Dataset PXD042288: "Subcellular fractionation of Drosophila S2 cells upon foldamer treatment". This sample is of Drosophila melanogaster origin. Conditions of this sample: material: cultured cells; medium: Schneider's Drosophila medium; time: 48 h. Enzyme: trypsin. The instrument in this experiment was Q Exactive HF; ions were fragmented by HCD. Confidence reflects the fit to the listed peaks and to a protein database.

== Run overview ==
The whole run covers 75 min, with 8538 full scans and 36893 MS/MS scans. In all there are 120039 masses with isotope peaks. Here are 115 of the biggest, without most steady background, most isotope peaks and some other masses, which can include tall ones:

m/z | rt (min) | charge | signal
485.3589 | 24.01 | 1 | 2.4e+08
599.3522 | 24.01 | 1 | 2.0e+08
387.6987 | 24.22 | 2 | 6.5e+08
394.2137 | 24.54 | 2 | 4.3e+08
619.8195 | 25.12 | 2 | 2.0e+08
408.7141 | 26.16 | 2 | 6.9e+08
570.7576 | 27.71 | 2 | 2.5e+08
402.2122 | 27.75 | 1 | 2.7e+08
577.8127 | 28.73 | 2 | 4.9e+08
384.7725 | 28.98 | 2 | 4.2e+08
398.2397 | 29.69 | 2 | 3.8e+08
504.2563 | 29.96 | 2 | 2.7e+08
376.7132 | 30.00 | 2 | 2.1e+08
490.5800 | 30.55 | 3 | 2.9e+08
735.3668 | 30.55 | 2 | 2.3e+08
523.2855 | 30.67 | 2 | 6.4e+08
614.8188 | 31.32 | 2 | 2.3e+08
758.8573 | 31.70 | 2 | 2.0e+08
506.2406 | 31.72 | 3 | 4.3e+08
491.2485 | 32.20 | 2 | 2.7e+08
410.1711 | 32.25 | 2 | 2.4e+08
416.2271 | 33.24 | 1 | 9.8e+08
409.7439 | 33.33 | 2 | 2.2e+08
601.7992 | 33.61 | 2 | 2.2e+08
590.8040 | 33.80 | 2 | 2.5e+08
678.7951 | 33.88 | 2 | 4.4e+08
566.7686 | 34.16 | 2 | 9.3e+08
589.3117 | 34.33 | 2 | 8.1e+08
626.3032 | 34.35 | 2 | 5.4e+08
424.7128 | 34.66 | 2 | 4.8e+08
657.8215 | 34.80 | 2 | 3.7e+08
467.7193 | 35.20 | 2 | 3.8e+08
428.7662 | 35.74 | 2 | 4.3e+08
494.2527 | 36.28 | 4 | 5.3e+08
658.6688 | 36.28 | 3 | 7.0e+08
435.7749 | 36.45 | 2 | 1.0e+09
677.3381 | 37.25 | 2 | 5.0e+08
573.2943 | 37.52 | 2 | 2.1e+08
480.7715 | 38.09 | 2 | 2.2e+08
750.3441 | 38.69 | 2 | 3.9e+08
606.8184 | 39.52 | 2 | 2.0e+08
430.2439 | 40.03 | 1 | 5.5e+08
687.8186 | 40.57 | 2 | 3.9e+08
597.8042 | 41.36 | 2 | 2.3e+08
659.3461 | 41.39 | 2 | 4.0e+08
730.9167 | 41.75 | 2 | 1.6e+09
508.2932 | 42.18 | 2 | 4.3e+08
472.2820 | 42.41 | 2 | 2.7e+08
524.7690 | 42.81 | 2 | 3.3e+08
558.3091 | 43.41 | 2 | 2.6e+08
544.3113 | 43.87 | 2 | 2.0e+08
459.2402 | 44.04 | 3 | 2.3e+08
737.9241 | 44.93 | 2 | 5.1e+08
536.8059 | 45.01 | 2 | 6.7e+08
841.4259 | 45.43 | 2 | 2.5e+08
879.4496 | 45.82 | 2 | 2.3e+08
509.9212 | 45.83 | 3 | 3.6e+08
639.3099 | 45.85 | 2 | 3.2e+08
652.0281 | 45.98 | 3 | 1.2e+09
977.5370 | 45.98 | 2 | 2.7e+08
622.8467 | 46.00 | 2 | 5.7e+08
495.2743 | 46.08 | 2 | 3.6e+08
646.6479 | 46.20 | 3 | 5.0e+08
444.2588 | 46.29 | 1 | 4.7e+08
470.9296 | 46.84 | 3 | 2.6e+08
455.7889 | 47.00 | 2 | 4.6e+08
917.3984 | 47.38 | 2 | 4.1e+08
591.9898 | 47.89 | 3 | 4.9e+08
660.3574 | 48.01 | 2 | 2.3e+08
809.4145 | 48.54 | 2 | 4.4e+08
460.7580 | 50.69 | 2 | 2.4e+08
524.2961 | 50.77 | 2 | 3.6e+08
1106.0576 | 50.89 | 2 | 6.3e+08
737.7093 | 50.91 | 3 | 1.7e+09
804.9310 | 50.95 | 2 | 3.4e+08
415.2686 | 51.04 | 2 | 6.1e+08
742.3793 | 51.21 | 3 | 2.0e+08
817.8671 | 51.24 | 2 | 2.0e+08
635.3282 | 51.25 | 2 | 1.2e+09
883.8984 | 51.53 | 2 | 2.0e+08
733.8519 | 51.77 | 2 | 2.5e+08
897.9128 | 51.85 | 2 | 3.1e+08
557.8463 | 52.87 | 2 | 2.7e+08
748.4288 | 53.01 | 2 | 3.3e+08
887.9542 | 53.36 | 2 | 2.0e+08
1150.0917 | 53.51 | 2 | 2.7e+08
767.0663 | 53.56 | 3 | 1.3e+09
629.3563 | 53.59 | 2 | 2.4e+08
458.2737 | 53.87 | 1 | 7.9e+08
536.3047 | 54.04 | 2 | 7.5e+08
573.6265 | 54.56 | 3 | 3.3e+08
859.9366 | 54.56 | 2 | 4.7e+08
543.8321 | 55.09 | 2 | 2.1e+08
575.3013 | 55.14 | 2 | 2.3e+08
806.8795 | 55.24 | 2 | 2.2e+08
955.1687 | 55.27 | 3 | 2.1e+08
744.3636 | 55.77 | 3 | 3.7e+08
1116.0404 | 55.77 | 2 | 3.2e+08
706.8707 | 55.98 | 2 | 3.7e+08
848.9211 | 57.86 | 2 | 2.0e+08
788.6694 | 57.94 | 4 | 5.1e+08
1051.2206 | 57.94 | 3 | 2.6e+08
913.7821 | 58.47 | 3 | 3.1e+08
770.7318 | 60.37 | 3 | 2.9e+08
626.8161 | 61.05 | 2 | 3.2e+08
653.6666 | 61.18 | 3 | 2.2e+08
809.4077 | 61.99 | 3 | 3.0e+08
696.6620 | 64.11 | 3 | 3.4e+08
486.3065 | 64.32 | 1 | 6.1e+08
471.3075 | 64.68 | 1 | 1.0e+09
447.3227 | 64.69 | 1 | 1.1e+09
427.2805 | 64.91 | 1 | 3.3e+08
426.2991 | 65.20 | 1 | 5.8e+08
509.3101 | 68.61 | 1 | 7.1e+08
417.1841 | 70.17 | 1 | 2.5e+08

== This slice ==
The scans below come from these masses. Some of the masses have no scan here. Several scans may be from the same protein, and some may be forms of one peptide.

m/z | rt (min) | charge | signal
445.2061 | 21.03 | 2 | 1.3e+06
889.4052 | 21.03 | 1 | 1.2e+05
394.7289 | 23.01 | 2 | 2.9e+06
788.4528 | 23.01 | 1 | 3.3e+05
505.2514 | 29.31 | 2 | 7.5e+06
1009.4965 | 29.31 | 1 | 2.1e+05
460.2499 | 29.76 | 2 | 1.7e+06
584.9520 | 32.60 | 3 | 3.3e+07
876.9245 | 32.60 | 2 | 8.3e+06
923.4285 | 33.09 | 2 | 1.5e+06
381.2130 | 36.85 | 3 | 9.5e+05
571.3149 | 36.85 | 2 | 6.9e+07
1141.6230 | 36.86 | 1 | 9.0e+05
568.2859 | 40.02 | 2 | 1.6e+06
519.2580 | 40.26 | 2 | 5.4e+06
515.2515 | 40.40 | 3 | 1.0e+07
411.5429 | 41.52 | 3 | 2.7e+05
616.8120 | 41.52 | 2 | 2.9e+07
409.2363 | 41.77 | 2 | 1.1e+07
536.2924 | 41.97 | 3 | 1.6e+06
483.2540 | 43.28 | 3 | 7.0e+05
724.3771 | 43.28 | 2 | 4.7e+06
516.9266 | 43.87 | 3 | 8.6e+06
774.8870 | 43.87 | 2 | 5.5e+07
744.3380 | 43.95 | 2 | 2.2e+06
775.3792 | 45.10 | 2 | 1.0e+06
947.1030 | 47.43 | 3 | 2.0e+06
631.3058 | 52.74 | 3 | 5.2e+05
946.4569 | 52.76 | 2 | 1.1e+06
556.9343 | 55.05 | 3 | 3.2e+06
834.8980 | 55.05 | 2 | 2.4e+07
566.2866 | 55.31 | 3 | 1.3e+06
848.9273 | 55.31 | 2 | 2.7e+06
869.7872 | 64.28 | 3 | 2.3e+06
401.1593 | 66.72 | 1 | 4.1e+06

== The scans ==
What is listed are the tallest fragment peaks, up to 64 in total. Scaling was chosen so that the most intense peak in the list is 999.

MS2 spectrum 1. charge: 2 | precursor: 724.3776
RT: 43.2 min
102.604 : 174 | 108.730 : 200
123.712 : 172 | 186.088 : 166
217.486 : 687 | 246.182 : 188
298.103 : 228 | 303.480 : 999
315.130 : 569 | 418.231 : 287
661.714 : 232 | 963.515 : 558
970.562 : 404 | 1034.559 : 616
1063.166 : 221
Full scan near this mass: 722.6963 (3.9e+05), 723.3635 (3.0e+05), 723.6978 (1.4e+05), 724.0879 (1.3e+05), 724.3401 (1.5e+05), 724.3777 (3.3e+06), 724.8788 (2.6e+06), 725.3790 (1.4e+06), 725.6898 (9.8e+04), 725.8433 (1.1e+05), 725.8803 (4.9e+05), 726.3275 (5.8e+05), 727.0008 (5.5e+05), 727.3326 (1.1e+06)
Identified fragments:
186.09 → b(2)
246.18 → y(2)
298.10 → b(3)-NH3
315.13 → b(3)
418.23 → y(4)
963.52 → y(9)
970.56 → y(10)-CH4SO
1034.56 → y(10)
Suggested sequence: ANEVASM(+15.99)VLVGDVK
Match confidence: probable, 90%

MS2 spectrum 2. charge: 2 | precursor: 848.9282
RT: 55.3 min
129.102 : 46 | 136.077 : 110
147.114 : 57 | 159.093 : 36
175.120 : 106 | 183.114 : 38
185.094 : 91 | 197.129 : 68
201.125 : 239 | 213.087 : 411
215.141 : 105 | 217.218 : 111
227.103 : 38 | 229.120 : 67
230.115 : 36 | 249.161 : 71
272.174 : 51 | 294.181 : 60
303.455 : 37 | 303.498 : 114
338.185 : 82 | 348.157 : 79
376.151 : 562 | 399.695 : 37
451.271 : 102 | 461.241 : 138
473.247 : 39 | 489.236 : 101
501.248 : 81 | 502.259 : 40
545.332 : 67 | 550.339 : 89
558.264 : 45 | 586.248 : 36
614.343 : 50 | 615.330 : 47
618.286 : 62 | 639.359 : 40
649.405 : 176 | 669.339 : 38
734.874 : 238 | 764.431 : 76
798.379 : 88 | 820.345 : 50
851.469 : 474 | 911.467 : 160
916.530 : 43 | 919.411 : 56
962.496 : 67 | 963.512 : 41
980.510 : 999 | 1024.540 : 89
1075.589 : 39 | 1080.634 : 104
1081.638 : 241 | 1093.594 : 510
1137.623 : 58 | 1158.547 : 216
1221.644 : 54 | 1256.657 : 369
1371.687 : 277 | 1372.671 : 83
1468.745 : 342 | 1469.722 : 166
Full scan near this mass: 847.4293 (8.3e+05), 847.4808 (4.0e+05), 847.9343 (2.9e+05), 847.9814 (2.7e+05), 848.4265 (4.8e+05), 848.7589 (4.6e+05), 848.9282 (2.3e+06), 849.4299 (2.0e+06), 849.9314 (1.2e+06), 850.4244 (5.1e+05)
Identified fragments:
136.08 → imm(Y)
175.12 → y(1)
185.09 → internal PD-CO
197.13 → internal VP
201.13 → a(2)
213.09 → internal PD
229.12 → b(2)
338.19 → y(2)
376.15 → internal PDY
451.27 → y(3)
489.24 → internal PDYI
550.34 → y(4)
586.25 → b(5)-H2O
649.41 → y(5)
734.87 → y(12)++
764.43 → y(6)
851.47 → y(7)
962.50 → y(8)-H2O
980.51 → y(8)
1075.59 → y(9)-H2O
1093.59 → y(9)
1256.66 → y(10)
1371.69 → y(11)
1468.75 → y(12)
Suggested sequence: EVPDYIESDVVIYR
Match confidence: secure, 99%

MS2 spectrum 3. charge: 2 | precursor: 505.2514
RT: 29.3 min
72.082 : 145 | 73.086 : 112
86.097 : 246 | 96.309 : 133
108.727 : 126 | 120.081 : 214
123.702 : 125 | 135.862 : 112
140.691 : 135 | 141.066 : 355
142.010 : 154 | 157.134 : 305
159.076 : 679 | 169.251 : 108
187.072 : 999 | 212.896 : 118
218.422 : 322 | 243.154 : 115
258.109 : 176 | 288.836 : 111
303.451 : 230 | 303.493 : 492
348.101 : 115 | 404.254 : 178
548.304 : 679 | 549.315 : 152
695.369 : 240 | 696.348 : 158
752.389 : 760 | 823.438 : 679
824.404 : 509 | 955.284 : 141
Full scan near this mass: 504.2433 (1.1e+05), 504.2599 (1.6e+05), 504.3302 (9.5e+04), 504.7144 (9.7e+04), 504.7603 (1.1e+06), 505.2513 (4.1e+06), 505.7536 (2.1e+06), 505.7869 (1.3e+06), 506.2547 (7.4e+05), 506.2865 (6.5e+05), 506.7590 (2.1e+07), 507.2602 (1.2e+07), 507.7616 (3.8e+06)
Identified fragments:
72.08 → imm(V)
120.08 → imm(F)
159.08 → a(2)
187.07 → b(2)
258.11 → b(3)
404.25 → y(4)
548.30 → y(6)
695.37 → y(7)
752.39 → y(8)
823.44 → y(9)
Suggested sequence: GEAGFGSTGVK
Match confidence: secure, 99%

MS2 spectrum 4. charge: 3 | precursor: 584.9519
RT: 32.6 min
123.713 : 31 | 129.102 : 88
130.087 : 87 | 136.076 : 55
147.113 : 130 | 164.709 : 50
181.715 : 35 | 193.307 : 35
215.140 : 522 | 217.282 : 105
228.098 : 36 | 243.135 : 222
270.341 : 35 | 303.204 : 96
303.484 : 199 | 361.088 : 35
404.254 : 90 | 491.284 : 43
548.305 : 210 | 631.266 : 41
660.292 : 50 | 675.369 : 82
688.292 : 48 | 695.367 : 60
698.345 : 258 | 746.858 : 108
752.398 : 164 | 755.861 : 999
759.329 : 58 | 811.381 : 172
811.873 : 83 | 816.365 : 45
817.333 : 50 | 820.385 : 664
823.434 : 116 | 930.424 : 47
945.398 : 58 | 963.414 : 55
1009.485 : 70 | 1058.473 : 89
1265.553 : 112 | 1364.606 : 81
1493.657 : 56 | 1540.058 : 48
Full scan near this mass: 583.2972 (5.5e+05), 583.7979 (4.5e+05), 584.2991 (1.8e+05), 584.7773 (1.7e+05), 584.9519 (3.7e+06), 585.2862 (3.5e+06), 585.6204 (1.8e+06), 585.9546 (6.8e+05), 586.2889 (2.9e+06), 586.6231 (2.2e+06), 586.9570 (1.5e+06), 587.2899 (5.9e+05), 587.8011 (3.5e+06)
Against scan 3, this peptide measures about 743.35 Da heavier. Recurring here: that scan's y(4), y(6), y(7), y(8) and y(9). Shifted by that mass: that scan's b(2) to 930.42 (b(8) here).
Identified fragments:
129.10 → y(1)-H2O
130.09 → y(1)-NH3
147.11 → y(1)
215.14 → a(2)
243.14 → b(2)
303.20 → y(3)
404.25 → y(4)
491.28 → y(5)
548.31 → y(6)
695.37 → y(7)
698.35 → y(14)++
746.86 → y(15)-H2O++
752.40 → y(8)
755.86 → y(15)++
811.38 → y(16)-H2O++
811.87 → y(16)-NH3++
820.39 → y(16)++
823.43 → y(9)
930.42 → b(8)
1009.49 → y(11)
1058.47 → b(10)
Suggested sequence: LEDTERGEAGFGSTGVK
Match confidence: secure, 99%

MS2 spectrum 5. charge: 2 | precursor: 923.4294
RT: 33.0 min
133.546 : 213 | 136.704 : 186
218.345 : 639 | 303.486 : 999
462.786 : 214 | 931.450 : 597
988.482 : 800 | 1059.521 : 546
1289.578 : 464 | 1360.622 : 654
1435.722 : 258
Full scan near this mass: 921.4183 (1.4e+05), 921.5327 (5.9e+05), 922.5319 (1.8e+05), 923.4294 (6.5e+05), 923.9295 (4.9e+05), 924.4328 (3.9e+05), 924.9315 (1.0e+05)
Identified fragments:
931.45 → y(11)
988.48 → y(12)
1059.52 → y(13)
1289.58 → y(15)
1360.62 → y(16)
Suggested sequence: EGDLAATEAGPGTADGAGASK
Match confidence: probable, 90%

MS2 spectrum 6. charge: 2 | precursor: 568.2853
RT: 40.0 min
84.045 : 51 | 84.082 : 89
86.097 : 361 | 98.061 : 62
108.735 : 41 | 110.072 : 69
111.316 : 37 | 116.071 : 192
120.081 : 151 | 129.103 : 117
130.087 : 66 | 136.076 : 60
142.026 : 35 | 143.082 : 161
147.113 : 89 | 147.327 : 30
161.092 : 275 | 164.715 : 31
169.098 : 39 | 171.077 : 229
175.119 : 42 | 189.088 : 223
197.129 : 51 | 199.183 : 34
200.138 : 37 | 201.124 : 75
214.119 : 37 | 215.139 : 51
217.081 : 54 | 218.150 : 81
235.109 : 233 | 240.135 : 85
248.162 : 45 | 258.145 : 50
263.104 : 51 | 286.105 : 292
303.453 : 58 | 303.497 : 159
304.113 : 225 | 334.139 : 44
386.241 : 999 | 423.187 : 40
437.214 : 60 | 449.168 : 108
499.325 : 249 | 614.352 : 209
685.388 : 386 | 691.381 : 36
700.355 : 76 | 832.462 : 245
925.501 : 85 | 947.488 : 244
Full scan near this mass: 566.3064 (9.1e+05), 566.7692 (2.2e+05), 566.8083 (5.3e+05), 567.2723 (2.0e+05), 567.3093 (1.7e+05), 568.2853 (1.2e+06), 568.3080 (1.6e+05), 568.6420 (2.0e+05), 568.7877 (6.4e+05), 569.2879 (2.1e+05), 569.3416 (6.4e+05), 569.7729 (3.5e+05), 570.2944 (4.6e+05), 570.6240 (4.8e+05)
Identified fragments:
84.08 → imm(K-NH3)
86.10 → imm(L/I)
120.08 → imm(F)
129.10 → y(1)-H2O
130.09 → y(1)-NH3
143.08 → internal AA
147.11 → y(1)
161.09 → a(2)
169.10 → internal PA
171.08 → b(2)-H2O
189.09 → b(2)
200.14 → y(2)-H2O
201.12 → y(2)-NH3
217.08 → internal TD
218.15 → y(2)
235.11 → internal DF-CO
240.14 → internal PAA
263.10 → internal DF
286.11 → b(3)-H2O
304.11 → b(3)
334.14 → internal DFA
386.24 → y(4)
449.17 → internal DFAD
499.33 → y(5)
614.35 → y(6)
685.39 → y(7)
832.46 → y(8)
947.49 → y(9)
Suggested sequence: STDFADIPAAK
Match confidence: secure, 99%

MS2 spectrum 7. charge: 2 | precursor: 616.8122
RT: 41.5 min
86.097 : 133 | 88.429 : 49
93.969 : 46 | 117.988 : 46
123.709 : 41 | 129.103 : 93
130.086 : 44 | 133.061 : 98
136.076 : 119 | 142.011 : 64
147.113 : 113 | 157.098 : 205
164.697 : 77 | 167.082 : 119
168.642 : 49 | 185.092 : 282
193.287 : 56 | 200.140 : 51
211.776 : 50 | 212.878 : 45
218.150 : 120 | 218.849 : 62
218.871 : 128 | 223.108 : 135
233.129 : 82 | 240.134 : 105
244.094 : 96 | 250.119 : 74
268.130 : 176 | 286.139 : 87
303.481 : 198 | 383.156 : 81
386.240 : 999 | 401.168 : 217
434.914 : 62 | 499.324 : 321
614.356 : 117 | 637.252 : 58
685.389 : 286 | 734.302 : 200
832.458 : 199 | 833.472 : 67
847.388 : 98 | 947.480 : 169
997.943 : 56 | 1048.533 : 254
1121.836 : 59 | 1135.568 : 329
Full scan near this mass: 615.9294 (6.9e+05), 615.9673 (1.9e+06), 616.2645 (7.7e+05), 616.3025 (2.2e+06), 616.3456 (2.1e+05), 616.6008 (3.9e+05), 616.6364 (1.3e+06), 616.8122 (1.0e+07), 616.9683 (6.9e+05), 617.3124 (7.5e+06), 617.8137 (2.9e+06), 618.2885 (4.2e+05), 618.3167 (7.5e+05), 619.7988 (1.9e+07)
Against scan 6, this peptide measures about 97.05 Da heavier. Recurring here: scan 6's y(1), y(2), y(4), y(5), y(6), y(7), y(8) and y(9). Moved by the same mass: that scan's b(2) to 286.14 (b(3) here), b(3) to 401.17 (b(4) here).
Identified fragments:
86.10 → imm(L/I)
129.10 → y(1)-H2O
130.09 → y(1)-NH3
147.11 → y(1)
157.10 → a(2)
167.08 → b(2)-H2O
185.09 → b(2)
200.14 → y(2)-H2O
218.15 → y(2)
240.13 → internal PAA
268.13 → b(3)-H2O
286.14 → b(3)
383.16 → b(4)-H2O
386.24 → y(4)
401.17 → b(4)
499.32 → y(5)
614.36 → y(6)
685.39 → y(7)
734.30 → b(7)
832.46 → y(8)
847.39 → b(8)
947.48 → y(9)
1048.53 → y(10)
1135.57 → y(11)
Suggested sequence: PSTDFADIPAAK
Match confidence: secure, 99%

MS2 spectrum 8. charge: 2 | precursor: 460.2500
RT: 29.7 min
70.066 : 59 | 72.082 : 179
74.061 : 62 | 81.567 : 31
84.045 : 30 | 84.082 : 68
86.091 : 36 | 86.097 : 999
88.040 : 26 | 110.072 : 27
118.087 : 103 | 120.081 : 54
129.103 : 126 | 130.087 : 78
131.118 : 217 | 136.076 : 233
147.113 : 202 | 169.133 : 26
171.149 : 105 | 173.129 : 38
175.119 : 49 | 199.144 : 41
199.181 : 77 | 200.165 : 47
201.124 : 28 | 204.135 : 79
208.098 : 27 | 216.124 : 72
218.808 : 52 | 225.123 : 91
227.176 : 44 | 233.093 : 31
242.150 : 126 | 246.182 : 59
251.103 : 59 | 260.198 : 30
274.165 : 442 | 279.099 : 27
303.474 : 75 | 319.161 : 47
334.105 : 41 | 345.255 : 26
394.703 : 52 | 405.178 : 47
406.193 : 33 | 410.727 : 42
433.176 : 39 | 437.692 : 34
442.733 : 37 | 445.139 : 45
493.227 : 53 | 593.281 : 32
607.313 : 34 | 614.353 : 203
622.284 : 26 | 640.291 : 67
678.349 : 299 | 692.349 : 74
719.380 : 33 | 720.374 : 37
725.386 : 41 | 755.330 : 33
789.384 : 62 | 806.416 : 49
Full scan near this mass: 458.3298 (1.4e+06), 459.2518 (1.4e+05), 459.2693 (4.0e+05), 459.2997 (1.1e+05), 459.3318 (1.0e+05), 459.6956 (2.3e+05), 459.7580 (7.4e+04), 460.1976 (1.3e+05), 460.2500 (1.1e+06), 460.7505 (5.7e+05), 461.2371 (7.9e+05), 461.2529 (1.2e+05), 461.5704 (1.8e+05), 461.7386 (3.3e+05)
Identified fragments:
72.08 → imm(V)
84.05 → imm(Q-NH3)
84.08 → imm(K-NH3)
86.10 → imm(L/I)
88.04 → imm(D)
129.10 → y(1)-H2O
130.09 → y(1)-NH3
147.11 → y(1)
225.12 → b(2)-NH3
242.15 → b(2)
246.18 → y(2)
334.11 → internal AM(+15.99)D
345.26 → y(3)
394.70 → y(7)-H2O++
433.18 → internal AM(+15.99)DV
607.31 → y(5)
614.35 → y(6)-CH4SO
678.35 → y(6)
789.38 → y(7)-NH3
806.42 → y(7)
Suggested sequence: LQAM(+15.99)DVVK
Match confidence: secure, 99%

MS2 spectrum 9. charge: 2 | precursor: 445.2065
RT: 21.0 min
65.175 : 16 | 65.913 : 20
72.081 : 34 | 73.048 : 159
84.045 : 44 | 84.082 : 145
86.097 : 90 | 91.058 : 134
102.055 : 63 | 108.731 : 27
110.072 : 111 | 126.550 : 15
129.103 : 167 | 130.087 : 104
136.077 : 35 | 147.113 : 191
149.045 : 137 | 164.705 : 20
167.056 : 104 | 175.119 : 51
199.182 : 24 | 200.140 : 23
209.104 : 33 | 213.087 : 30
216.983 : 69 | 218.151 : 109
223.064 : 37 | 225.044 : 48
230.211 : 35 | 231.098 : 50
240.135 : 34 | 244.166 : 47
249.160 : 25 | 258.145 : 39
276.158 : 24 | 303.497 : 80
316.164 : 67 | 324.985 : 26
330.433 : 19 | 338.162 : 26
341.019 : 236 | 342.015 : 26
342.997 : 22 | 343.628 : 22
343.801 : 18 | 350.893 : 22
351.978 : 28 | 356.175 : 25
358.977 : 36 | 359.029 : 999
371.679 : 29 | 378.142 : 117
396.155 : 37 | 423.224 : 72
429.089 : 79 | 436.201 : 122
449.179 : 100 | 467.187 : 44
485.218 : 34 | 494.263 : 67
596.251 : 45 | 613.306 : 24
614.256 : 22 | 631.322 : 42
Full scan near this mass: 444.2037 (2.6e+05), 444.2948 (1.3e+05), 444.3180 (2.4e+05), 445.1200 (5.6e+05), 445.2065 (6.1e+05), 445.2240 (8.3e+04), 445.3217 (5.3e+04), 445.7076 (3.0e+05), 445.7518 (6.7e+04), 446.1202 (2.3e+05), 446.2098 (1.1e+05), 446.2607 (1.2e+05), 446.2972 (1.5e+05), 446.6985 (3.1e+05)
Identified fragments:
84.05 → imm(E-H2O)
84.08 → imm(K-NH3)
102.06 → a(1)
110.07 → imm(H)
129.10 → y(1)-H2O
130.09 → y(1)-NH3
147.11 → y(1)
231.10 → a(2)
258.15 → y(2)-H2O
276.16 → y(2)
316.16 → y(5)++
356.18 → internal HAF
371.68 → y(6)-H2O++
378.14 → b(3)-H2O
396.16 → b(3)
423.22 → y(3)
436.20 → parent-H2O++
449.18 → b(4)-H2O
467.19 → b(4)
485.22 → internal EHAF
494.26 → y(4)
596.25 → b(5)-H2O
613.31 → y(5)-H2O
614.26 → b(5)
631.32 → y(5)
Suggested sequence: EEHAFEK
Match confidence: secure, 99%

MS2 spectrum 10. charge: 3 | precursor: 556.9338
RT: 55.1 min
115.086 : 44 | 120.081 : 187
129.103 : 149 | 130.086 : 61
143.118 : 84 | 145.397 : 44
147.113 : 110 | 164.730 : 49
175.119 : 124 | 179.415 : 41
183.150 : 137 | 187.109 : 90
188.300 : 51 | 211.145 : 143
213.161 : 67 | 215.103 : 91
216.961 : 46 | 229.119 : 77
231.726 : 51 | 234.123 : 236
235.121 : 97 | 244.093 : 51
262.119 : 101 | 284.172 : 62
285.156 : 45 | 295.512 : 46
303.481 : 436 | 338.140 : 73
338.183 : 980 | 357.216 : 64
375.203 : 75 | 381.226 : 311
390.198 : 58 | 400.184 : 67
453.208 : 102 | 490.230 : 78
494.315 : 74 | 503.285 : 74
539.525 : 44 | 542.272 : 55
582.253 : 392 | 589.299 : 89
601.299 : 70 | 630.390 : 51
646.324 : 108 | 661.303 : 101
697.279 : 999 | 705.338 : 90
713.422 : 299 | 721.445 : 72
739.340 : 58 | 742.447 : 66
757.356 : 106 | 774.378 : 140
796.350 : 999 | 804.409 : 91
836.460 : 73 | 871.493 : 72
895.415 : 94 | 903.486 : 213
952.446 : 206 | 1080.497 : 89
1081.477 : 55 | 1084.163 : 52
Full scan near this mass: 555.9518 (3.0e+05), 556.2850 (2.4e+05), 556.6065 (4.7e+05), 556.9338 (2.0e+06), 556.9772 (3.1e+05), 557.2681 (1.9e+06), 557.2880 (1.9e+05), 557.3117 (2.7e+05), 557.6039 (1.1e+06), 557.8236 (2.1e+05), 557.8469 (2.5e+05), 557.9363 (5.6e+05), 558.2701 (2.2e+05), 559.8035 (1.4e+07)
Identified fragments:
120.08 → imm(F)
175.12 → y(1)
187.11 → internal DV-CO
215.10 → internal DV
229.12 → internal ID
234.12 → a(2)
262.12 → b(2)
285.16 → internal VGAG
338.18 → y(2)
375.20 → b(3)
453.21 → y(3)
490.23 → b(4)
582.25 → y(4)
589.30 → b(5)
646.32 → b(6)
697.28 → y(5)
757.36 → b(8)-NH3
774.38 → b(8)
796.35 → y(6)
895.42 → y(7)
952.45 → y(8)
1080.50 → y(10)
Suggested sequence: NFIDVGAGVVDEDYR
Match confidence: secure, 99%

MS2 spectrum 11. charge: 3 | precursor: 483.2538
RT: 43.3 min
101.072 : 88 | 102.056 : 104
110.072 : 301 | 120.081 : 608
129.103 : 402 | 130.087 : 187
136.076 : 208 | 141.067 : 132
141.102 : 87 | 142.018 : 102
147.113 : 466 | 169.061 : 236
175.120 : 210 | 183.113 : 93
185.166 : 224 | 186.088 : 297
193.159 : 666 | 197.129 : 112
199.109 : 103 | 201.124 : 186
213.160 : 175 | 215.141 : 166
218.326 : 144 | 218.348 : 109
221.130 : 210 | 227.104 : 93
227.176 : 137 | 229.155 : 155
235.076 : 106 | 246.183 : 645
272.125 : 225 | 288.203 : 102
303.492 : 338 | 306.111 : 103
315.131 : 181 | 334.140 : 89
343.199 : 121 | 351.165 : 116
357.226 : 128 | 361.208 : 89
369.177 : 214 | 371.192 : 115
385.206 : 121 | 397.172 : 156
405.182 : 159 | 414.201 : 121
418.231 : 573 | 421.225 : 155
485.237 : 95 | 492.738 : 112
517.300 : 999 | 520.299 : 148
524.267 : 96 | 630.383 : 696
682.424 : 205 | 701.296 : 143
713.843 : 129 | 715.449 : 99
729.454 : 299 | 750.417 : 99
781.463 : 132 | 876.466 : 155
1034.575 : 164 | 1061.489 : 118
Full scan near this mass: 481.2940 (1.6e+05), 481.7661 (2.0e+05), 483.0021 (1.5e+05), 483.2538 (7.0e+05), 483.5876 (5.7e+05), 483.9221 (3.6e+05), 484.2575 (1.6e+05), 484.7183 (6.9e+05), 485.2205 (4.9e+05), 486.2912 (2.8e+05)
Same neutral mass as scan 1, at another charge and at about the same time. Recurring here: scan 1's b(2), b(3), y(2) and y(4).
Identified fragments:
102.06 → imm(E)
129.10 → y(1)-H2O
130.09 → y(1)-NH3
147.11 → y(1)
169.06 → b(2)-NH3
185.17 → internal VL-CO
186.09 → b(2)
213.16 → internal VL
229.16 → y(2)-NH3
235.08 → internal SM(+15.99)
246.18 → y(2)
272.13 → internal VGD
306.11 → internal ASM(+15.99)
315.13 → b(3)
343.20 → y(3)-H2O
361.21 → y(3)
371.19 → internal VGDV
385.21 → internal LVGD
397.17 → b(4)-NH3
405.18 → internal VASM(+15.99)
414.20 → b(4)
418.23 → y(4)
485.24 → b(5)
517.30 → y(5)
630.38 → y(6)
701.30 → b(7)-H2O
729.45 → y(7)
Suggested sequence: ANEVASM(+15.99)VLVGDVK
Match confidence: secure, 99%

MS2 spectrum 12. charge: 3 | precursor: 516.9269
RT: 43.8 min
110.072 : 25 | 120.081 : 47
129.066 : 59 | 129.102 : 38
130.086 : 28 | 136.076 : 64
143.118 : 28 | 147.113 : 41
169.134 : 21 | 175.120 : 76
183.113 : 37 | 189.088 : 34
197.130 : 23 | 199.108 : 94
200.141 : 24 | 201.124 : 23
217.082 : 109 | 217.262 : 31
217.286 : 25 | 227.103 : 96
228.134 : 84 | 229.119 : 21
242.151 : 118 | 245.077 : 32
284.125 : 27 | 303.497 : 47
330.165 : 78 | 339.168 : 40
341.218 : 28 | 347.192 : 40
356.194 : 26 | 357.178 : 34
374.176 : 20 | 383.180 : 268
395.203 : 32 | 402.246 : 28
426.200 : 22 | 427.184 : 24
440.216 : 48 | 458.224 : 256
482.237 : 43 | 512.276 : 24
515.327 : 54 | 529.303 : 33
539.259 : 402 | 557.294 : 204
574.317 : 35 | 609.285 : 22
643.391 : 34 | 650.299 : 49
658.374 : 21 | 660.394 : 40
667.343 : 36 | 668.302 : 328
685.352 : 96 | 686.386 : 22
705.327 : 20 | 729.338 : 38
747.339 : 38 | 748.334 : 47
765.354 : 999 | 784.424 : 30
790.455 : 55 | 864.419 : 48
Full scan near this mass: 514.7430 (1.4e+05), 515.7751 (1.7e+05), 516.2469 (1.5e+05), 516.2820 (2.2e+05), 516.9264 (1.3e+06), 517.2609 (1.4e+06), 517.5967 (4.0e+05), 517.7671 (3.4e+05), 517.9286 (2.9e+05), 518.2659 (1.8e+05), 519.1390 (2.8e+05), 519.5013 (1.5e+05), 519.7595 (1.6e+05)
Identified fragments:
136.08 → imm(Y)
169.13 → internal VP-CO
175.12 → y(1)
189.09 → a(2)
197.13 → internal VP
199.11 → internal PE-CO
200.14 → internal QV-CO
201.12 → internal DL-CO
217.08 → b(2)
227.10 → internal PE
228.13 → internal QV
229.12 → internal DL
242.15 → internal LQ
284.13 → internal PEG
330.17 → b(3)
341.22 → internal LQV
356.19 → internal QVQ
357.18 → internal DLQ
374.18 → y(7)-H2O++
383.18 → y(7)++
395.20 → y(3)
440.22 → b(4)-H2O
458.22 → b(4)
482.24 → y(4)
539.26 → y(5)
557.29 → b(5)
650.30 → y(6)-H2O
667.34 → b(6)-H2O
668.30 → y(6)
685.35 → b(6)
747.34 → y(7)-H2O
748.33 → y(7)-NH3
765.35 → y(7)
784.42 → b(7)
864.42 → y(8)
Suggested sequence: TDLQVQVPEGSYGR
Match confidence: secure, 99%

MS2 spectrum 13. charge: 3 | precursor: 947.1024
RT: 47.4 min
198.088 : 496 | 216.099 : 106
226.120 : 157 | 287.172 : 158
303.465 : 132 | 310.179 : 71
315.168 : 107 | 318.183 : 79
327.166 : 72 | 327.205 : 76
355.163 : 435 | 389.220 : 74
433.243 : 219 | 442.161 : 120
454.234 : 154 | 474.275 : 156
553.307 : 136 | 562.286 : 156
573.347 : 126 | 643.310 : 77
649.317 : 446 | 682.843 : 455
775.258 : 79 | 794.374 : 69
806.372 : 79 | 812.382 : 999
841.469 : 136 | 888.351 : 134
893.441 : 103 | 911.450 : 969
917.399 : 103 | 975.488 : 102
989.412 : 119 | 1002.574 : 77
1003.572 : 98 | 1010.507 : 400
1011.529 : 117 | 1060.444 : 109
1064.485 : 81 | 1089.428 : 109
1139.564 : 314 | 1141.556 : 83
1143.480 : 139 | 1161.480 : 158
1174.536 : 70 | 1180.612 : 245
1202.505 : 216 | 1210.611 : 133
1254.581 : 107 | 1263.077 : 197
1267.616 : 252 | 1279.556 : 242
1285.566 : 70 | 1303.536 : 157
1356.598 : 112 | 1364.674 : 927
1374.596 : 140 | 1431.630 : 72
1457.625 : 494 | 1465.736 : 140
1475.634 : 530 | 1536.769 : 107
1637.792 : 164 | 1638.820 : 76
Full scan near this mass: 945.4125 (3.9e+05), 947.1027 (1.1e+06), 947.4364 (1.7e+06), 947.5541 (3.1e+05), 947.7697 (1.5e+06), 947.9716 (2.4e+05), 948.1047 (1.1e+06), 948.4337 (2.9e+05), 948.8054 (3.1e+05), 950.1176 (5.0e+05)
Identified fragments:
198.09 → b(3)-H2O
216.10 → b(3)
226.12 → internal PGA
287.17 → a(4)
315.17 → b(4)
327.17 → internal ATPG
355.16 → internal PGAE
433.24 → y(4)
454.23 → internal PGAEV
562.29 → y(5)
649.32 → y(6)
682.84 → y(13)++
794.37 → y(7)-H2O
812.38 → y(7)
893.44 → y(8)-H2O
911.45 → y(8)
1010.51 → y(9)
1089.43 → b(10)
1139.56 → y(10)
1202.51 → b(11)
1210.61 → y(11)
1254.58 → y(23)-NH3++
1263.08 → y(23)++
1267.62 → y(12)
1303.54 → b(12)
1356.60 → b(13)-H2O
1364.67 → y(13)
1374.60 → b(13)
1457.63 → b(14)-H2O
1465.74 → y(14)
1475.63 → b(14)
1536.77 → y(15)
1637.79 → y(16)
Suggested sequence: GSAVDEDDYHLTATPGAEVVYSEGTQK
Match confidence: secure, 99%

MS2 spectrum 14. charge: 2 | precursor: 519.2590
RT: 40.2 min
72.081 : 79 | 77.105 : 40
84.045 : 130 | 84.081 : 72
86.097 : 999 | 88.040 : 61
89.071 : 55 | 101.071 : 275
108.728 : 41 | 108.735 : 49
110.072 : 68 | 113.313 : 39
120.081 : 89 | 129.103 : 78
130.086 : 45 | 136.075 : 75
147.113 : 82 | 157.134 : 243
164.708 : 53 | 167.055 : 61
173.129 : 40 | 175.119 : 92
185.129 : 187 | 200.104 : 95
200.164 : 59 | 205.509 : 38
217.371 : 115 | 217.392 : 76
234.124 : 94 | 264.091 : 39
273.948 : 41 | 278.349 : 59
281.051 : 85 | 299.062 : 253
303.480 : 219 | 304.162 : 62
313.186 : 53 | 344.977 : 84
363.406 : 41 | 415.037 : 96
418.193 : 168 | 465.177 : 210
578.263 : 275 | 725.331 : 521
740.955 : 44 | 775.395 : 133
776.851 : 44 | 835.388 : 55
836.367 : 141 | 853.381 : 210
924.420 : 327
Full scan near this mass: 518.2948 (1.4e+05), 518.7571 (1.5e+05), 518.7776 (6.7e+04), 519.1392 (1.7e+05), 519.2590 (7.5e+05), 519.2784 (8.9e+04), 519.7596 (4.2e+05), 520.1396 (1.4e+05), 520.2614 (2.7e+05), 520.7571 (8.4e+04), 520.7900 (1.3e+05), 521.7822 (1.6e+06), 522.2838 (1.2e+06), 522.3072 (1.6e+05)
Identified fragments:
84.05 → imm(E-H2O)
86.10 → imm(L/I)
101.07 → imm(Q)
120.08 → imm(F)
157.13 → a(2)
175.12 → y(1)
185.13 → b(2)
200.10 → internal AQ
304.16 → y(2)
313.19 → b(3)
418.19 → y(6)-H2O++
465.18 → y(3)
578.26 → y(4)
725.33 → y(5)
835.39 → y(6)-H2O
836.37 → y(6)-NH3
853.38 → y(6)
924.42 → y(7)
Suggested sequence: IAQFIC[+58.0055]ER
Match confidence: probable, 90%

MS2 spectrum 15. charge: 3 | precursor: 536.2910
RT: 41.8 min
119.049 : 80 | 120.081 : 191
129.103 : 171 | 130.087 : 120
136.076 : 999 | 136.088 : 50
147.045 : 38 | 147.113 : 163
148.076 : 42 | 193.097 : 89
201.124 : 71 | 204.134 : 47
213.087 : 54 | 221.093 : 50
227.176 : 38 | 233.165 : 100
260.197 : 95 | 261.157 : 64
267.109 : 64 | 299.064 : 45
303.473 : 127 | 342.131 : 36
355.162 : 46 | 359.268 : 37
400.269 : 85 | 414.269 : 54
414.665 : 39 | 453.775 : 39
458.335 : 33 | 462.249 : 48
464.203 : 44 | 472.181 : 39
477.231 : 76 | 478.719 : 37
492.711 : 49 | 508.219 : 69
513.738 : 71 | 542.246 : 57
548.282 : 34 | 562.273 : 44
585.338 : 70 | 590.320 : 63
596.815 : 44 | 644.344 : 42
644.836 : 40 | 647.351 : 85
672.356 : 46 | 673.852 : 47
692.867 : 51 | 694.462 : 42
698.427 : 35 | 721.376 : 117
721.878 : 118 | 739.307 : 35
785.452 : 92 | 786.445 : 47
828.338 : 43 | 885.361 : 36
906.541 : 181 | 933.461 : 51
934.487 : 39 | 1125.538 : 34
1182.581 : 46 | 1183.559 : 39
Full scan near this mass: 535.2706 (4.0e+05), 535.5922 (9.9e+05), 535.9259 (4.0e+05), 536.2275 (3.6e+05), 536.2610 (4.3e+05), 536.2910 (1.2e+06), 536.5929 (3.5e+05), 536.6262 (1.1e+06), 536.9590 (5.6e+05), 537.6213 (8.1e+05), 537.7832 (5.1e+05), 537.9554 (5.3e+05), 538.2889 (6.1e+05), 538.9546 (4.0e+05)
Identified fragments:
120.08 → imm(F)
129.10 → y(1)-H2O
130.09 → y(1)-NH3
147.11 → y(1)
204.13 → y(2)
233.17 → a(2)
261.16 → b(2)
414.27 → y(4)
562.27 → internal PGHGNV
596.82 → y(11)++
672.36 → y(6)
673.85 → y(13)++
721.88 → b(14)-H2O++
785.45 → y(7)
Suggested sequence: IFPGHGNVIEEPIGK
Match confidence: secure, 99%

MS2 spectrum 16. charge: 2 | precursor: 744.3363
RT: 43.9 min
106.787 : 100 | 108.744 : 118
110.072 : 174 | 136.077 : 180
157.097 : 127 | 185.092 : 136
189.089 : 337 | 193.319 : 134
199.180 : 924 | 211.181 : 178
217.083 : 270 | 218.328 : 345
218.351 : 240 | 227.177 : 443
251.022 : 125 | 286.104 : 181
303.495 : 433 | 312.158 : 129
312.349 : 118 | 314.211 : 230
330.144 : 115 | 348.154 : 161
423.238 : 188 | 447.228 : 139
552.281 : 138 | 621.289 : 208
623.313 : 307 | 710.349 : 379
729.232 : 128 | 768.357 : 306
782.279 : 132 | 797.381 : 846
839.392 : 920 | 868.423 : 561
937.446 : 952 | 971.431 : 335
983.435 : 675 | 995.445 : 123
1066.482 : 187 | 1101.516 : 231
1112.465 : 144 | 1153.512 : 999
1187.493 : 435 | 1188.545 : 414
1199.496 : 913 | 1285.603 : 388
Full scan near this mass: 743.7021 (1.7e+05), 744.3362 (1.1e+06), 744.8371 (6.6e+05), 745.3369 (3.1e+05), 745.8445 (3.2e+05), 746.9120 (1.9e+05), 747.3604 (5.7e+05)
Identified fragments: -
Suggested sequence: no confident match

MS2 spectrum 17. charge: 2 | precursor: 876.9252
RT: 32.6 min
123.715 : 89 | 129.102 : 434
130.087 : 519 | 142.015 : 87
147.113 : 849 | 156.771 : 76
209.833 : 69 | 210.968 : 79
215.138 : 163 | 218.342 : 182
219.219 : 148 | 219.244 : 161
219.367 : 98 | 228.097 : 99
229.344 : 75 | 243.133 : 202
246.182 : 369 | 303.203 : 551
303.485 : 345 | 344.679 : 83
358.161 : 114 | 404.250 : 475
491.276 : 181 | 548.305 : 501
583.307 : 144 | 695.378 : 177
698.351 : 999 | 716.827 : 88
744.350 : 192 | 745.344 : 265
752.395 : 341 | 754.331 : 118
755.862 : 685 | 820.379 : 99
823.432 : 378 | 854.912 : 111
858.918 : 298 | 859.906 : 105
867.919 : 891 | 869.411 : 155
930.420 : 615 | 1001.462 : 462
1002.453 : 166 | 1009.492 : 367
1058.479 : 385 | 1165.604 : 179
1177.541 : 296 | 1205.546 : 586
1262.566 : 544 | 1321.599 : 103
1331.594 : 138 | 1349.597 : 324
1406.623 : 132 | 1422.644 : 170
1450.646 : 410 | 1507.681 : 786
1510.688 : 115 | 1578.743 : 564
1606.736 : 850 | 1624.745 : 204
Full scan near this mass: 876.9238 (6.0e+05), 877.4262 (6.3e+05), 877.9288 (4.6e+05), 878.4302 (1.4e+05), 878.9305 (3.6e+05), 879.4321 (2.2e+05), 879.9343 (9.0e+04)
Same neutral mass as scan 4, at another charge and at about the same time. The peaks in common include scan 4's y(6), y(7), y(8), y(9), y(11), y(14)++, y(15)++ and y(16)++.
Identified fragments:
129.10 → y(1)-H2O
130.09 → y(1)-NH3
147.11 → y(1)
215.14 → a(2)
243.13 → b(2)
246.18 → y(2)
303.20 → y(3)
358.16 → b(3)
404.25 → y(4)
491.28 → y(5)
548.31 → y(6)
583.31 → y(12)++
695.38 → y(7)
698.35 → y(14)++
716.83 → b(14)-H2O++
744.35 → b(6)
745.34 → b(15)-H2O++
752.40 → y(8)
754.33 → b(15)++
755.86 → y(15)++
820.38 → y(16)++
823.43 → y(9)
867.92 → parent-H2O++
930.42 → b(8)
1001.46 → b(9)
1009.49 → y(11)
1058.48 → b(10)
1165.60 → y(12)
1205.55 → b(11)
1262.57 → b(12)
1321.60 → a(13)
1331.59 → b(13)-H2O
1349.60 → b(13)
1422.64 → a(14)
1450.65 → b(14)
1507.68 → b(15)
1578.74 → a(16)
1606.74 → b(16)
Suggested sequence: LEDTERGEAGFGSTGVK
Match confidence: secure, 99%

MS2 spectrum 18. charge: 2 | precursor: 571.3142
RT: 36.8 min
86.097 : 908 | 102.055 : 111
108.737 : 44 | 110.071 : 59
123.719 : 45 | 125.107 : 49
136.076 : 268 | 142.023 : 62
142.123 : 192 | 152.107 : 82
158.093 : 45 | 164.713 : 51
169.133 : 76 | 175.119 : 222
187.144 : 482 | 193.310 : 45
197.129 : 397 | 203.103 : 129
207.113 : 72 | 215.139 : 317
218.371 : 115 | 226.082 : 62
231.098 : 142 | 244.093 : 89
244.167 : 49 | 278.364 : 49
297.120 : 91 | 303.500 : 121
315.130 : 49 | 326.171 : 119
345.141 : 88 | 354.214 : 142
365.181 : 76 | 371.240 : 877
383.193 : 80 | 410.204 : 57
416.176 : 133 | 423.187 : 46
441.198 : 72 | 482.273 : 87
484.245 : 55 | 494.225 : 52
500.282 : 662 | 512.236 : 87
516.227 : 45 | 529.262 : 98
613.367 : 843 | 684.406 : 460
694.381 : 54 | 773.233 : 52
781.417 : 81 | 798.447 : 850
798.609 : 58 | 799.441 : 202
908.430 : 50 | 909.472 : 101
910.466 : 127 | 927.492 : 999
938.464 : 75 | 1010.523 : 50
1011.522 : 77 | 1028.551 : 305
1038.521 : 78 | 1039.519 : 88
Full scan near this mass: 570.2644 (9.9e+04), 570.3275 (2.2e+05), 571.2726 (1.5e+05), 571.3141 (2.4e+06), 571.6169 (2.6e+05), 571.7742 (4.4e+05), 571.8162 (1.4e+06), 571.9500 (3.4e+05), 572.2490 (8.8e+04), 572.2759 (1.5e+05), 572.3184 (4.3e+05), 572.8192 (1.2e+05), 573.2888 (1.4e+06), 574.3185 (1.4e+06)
Identified fragments:
86.10 → imm(L/I)
102.06 → imm(E)
158.09 → y(1)-NH3
175.12 → y(1)
187.14 → a(2)
197.13 → b(2)-H2O
203.10 → internal TE-CO
215.14 → b(2)
226.08 → internal EN-H2O
231.10 → internal TE
244.09 → internal EN
297.12 → internal ENA-H2O
315.13 → internal ENA
326.17 → b(3)-H2O
345.14 → internal TEN
354.21 → y(3)-NH3
371.24 → y(3)
416.18 → internal TENA
441.20 → b(4)-NH3
482.27 → y(4)-H2O
500.28 → y(4)
512.24 → b(5)-NH3
529.26 → b(5)
613.37 → y(5)
684.41 → y(6)
781.42 → y(7)-NH3
798.45 → y(7)
909.47 → y(8)-H2O
910.47 → y(8)-NH3
927.49 → y(8)
1010.52 → y(9)-H2O
Suggested sequence: LTENALEPVR
Match confidence: secure, 99%

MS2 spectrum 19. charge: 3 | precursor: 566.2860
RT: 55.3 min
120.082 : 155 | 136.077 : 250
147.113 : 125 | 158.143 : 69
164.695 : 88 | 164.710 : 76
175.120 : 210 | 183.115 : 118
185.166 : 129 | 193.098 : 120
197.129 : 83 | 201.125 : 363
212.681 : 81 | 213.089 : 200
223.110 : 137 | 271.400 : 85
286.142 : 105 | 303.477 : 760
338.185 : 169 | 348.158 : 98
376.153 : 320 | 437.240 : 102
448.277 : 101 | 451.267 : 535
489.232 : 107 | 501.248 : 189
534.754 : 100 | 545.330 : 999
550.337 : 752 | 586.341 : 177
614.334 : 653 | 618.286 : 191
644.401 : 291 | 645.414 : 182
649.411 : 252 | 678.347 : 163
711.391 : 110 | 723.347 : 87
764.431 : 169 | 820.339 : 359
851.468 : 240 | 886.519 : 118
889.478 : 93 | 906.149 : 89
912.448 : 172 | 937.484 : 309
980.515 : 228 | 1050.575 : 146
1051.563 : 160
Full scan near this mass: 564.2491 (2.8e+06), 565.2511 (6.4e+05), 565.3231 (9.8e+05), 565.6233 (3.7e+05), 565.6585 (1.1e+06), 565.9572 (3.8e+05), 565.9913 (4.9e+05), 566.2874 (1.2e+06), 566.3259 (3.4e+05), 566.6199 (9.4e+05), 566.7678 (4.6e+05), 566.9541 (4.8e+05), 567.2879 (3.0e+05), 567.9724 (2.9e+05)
The same neutral mass as scan 2, in a different charge state and at about the same time. The peaks in common include scan 2's y(1), y(2), y(3), y(4), y(5), y(6), y(7) and y(8).
Identified fragments:
136.08 → imm(Y)
175.12 → y(1)
201.13 → a(2)
338.19 → y(2)
376.15 → internal PDY
451.27 → y(3)
550.34 → y(4)
649.41 → y(5)
764.43 → y(6)
851.47 → y(7)
980.52 → y(8)
Suggested sequence: EVPDYIESDVVIYR
Match confidence: secure, 99%
Probably co-isolated: SYLHLPPEIVPSTLK (3+), giving y(1) 147.11, y(4) 448.28, b(4) 501.25, y(5) 545.33, b(5) 614.33, y(6) 644.40, b(6) 711.39, b(8) 937.48, b(9) 1050.58

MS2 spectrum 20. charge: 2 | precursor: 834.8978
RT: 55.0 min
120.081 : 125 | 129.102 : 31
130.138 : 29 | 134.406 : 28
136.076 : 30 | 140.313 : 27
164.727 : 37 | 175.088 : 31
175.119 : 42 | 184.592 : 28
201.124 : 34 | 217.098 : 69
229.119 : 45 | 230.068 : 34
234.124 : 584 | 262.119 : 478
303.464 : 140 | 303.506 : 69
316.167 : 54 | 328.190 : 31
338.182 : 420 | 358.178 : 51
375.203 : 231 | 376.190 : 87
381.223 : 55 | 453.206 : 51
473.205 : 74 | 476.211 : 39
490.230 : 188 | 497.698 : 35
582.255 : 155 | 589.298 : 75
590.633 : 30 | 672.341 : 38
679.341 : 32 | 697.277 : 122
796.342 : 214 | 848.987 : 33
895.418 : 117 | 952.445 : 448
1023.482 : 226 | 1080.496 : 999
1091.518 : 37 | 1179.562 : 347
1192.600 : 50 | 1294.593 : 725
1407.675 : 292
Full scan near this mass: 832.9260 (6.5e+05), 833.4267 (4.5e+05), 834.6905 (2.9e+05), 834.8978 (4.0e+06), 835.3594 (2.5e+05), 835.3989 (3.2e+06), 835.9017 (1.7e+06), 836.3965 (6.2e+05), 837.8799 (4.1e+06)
The same neutral mass as scan 10, in a different charge state and at about the same time. Recurring here: that scan's y(2), y(3), y(4), y(5), y(6), y(7), y(8) and y(10).
Identified fragments:
120.08 → imm(F)
136.08 → imm(Y)
175.12 → y(1)
201.12 → internal ID-CO
229.12 → internal ID
234.12 → a(2)
262.12 → b(2)
328.19 → internal IDV
338.18 → y(2)
358.18 → b(3)-NH3
375.20 → b(3)
376.19 → internal FID
453.21 → y(3)
473.21 → b(4)-NH3
490.23 → b(4)
582.26 → y(4)
589.30 → b(5)
697.28 → y(5)
796.34 → y(6)
895.42 → y(7)
952.45 → y(8)
1023.48 → y(9)
1080.50 → y(10)
1179.56 → y(11)
1294.59 → y(12)
1407.68 → y(13)
Suggested sequence: NFIDVGAGVVDEDYR
Match confidence: secure, 99%

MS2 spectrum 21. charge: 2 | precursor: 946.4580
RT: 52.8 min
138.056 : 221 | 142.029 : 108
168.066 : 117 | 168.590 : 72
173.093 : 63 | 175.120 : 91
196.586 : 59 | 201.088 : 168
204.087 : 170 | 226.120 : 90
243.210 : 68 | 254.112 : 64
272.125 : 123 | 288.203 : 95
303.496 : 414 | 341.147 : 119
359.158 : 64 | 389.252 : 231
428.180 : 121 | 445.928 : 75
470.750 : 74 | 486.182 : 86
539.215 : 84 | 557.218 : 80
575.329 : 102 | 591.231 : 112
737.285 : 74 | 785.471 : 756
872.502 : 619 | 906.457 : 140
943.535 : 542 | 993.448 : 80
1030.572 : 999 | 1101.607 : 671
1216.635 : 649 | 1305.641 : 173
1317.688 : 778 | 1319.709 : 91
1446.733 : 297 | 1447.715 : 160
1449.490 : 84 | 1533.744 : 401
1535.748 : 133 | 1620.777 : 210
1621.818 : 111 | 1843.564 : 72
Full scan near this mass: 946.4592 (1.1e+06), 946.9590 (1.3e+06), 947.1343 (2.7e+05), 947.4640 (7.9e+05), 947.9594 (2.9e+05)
Identified fragments:
173.09 → a(2)
175.12 → y(1)
201.09 → b(2)
254.11 → b(3)-H2O
272.13 → b(3)
288.20 → y(2)
341.15 → b(4)-H2O
359.16 → b(4)
389.25 → y(3)
428.18 → b(5)-H2O
557.22 → b(6)-H2O
575.33 → y(4)
785.47 → y(6)
872.50 → y(7)
943.54 → y(8)
1030.57 → y(9)
1101.61 → y(10)
1216.64 → y(11)
1317.69 → y(12)
1446.73 → y(13)
1533.74 → y(14)
1620.78 → y(15)
Suggested sequence: EAASSETDASASPLWTLR
Match confidence: secure, 99%

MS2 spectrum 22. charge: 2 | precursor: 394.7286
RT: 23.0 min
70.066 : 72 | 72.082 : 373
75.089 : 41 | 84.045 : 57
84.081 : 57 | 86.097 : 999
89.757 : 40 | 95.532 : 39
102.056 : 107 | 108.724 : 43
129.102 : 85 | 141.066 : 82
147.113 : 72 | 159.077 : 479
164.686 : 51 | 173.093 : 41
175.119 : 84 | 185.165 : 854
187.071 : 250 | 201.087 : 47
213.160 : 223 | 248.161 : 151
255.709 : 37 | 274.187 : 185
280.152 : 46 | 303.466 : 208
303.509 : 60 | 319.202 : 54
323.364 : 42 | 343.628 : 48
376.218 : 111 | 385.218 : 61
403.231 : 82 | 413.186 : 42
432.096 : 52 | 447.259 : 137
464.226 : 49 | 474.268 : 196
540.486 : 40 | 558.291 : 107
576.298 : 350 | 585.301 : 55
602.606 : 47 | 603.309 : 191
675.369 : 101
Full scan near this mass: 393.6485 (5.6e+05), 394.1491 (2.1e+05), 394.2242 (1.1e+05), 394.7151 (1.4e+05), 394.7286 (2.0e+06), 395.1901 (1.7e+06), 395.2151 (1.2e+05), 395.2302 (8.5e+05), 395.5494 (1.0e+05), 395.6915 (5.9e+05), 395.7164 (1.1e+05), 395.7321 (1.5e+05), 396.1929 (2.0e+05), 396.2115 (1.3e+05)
Identified fragments:
72.08 → imm(V)
84.05 → imm(E-H2O)
84.08 → imm(K-NH3)
86.10 → imm(L/I)
102.06 → imm(E)
129.10 → y(1)-H2O
147.11 → y(1)
173.09 → internal AT
185.17 → a(2)
201.09 → internal EA
213.16 → b(2)
248.16 → y(2)
319.20 → y(3)
376.22 → y(4)
447.26 → y(5)
558.29 → y(6)-H2O
576.30 → y(6)
675.37 → y(7)
Suggested sequence: LVEAGATK
Match confidence: secure, 99%

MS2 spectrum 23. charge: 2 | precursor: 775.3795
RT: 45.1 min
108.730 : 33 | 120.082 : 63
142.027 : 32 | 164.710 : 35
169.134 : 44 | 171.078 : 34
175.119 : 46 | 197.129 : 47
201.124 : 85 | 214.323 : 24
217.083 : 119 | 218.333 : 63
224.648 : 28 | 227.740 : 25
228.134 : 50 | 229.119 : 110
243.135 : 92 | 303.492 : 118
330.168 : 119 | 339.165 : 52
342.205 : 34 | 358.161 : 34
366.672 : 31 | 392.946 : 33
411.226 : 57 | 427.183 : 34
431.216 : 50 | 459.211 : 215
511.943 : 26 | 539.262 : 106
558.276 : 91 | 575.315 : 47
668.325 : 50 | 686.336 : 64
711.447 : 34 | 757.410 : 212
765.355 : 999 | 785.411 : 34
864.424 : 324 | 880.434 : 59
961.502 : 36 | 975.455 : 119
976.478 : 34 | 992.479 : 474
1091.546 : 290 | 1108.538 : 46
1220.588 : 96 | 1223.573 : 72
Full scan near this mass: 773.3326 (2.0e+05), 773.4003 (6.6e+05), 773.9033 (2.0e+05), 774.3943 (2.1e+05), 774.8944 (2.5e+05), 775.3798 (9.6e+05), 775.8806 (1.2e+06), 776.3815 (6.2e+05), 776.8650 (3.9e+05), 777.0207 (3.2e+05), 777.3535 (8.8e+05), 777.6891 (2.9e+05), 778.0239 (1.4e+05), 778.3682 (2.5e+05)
Against scan 12, the neutral mass is about 0.99 Da heavier. Recurring here: that scan's b(2), b(3), y(1), y(5), y(7) and y(8). Shifted by that mass: scan 12's b(4) to 459.21, b(5) to 558.28, b(6) to 686.34, b(7) to 785.41.
Identified fragments:
169.13 → internal VP-CO
175.12 → y(1)
197.13 → internal VP
201.12 → internal DL-CO
217.08 → b(2)
228.13 → internal VQ
229.12 → internal DL
243.14 → internal LQ(+0.98)
330.17 → b(3)
342.21 → internal LQ(+0.98)V
358.16 → internal DLQ(+0.98)
431.22 → a(4)
459.21 → b(4)
539.26 → y(5)
558.28 → b(5)
668.33 → b(6)-H2O
686.34 → b(6)
757.41 → a(7)
765.36 → y(7)
785.41 → b(7)
864.42 → y(8)
975.46 → y(9)-NH3
992.48 → y(9)
1091.55 → y(10)
1220.59 → y(11)
Suggested sequence: TDLQ(+0.98)VQVPEGSYGR
Match confidence: secure, 99%

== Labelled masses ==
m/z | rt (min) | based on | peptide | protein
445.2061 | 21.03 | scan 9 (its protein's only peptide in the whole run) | EEHAFEK | Atg8a (rests on one peptide)
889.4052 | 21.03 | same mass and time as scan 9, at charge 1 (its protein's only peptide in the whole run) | EEHAFEK | Atg8a (rests on one peptide)
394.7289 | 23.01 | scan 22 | LVEAGATK | Prps
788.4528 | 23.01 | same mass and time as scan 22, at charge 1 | LVEAGATK | Prps
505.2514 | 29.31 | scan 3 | GEAGFGSTGVK | dUTPase
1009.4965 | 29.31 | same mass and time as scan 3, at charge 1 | GEAGFGSTGVK | dUTPase
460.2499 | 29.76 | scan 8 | LQAM(+15.99)DVVK | CG12375
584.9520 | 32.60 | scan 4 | LEDTERGEAGFGSTGVK | dUTPase
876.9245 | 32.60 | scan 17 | LEDTERGEAGFGSTGVK | dUTPase
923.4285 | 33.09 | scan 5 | EGDLAATEAGPGTADGAGASK | bif
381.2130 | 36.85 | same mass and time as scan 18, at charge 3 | LTENALEPVR | dUTPase
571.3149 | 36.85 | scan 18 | LTENALEPVR | dUTPase
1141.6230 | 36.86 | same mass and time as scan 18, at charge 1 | LTENALEPVR | dUTPase
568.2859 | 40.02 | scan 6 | STDFADIPAAK | dUTPase
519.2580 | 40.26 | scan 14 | IAQFIC[+58.0055]ER | dUTPase
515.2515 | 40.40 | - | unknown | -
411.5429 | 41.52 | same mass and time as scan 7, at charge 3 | PSTDFADIPAAK | dUTPase
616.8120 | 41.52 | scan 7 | PSTDFADIPAAK | dUTPase
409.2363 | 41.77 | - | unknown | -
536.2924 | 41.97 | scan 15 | IFPGHGNVIEEPIGK | CG12375
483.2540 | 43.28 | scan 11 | ANEVASM(+15.99)VLVGDVK | Prps
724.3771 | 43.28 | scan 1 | ANEVASM(+15.99)VLVGDVK | Prps
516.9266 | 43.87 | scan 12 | TDLQVQVPEGSYGR | dUTPase
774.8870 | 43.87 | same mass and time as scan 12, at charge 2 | TDLQVQVPEGSYGR | dUTPase
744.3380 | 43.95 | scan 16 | unknown | -
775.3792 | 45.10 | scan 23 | TDLQ(+0.98)VQVPEGSYGR | dUTPase
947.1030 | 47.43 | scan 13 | GSAVDEDDYHLTATPGAEVVYSEGTQK | bif
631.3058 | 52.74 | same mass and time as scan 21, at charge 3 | EAASSETDASASPLWTLR | bif
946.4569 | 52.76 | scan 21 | EAASSETDASASPLWTLR | bif
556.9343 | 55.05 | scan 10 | NFIDVGAGVVDEDYR | dUTPase
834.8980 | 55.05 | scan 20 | NFIDVGAGVVDEDYR | dUTPase
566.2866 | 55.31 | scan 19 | EVPDYIESDVVIYR | bif
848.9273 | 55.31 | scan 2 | EVPDYIESDVVIYR | bif
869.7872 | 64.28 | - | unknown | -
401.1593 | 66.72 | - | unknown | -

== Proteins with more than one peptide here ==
- Scans 1, 11 and 22: 2 peptides of ribose-phosphate diphosphokinase (Prps, Q9VT33). These scans cover residues 269-282 and 306-313 of its 388 residues.
- Scans 2, 5, 13, 19 and 21: 4 peptides of Protein phosphatase 1-binding protein Bifocal (bif, Q962F2). These scans cover residues 859-876, 913-926, 1182-1202 and 1204-1230 of its 1235 residues.
- Scans 3, 4, 6, 7, 10, 12, 14, 17, 18, 20 and 23: 8 peptides of Deoxyuridine 5'-triphosphate nucleotidohydrolase (dUTPase, Q9V3I1). These scans cover residues 2-13, 27-36, 64-77, 88-102, 125-132 and 144-160 of its 188 residues.
- Scans 8 and 15: 2 peptides of Beta-lactamase-like protein 2 homolog (CG12375, Q9VLS9). These scans cover residues 194-208 and 235-242 of its 292 residues.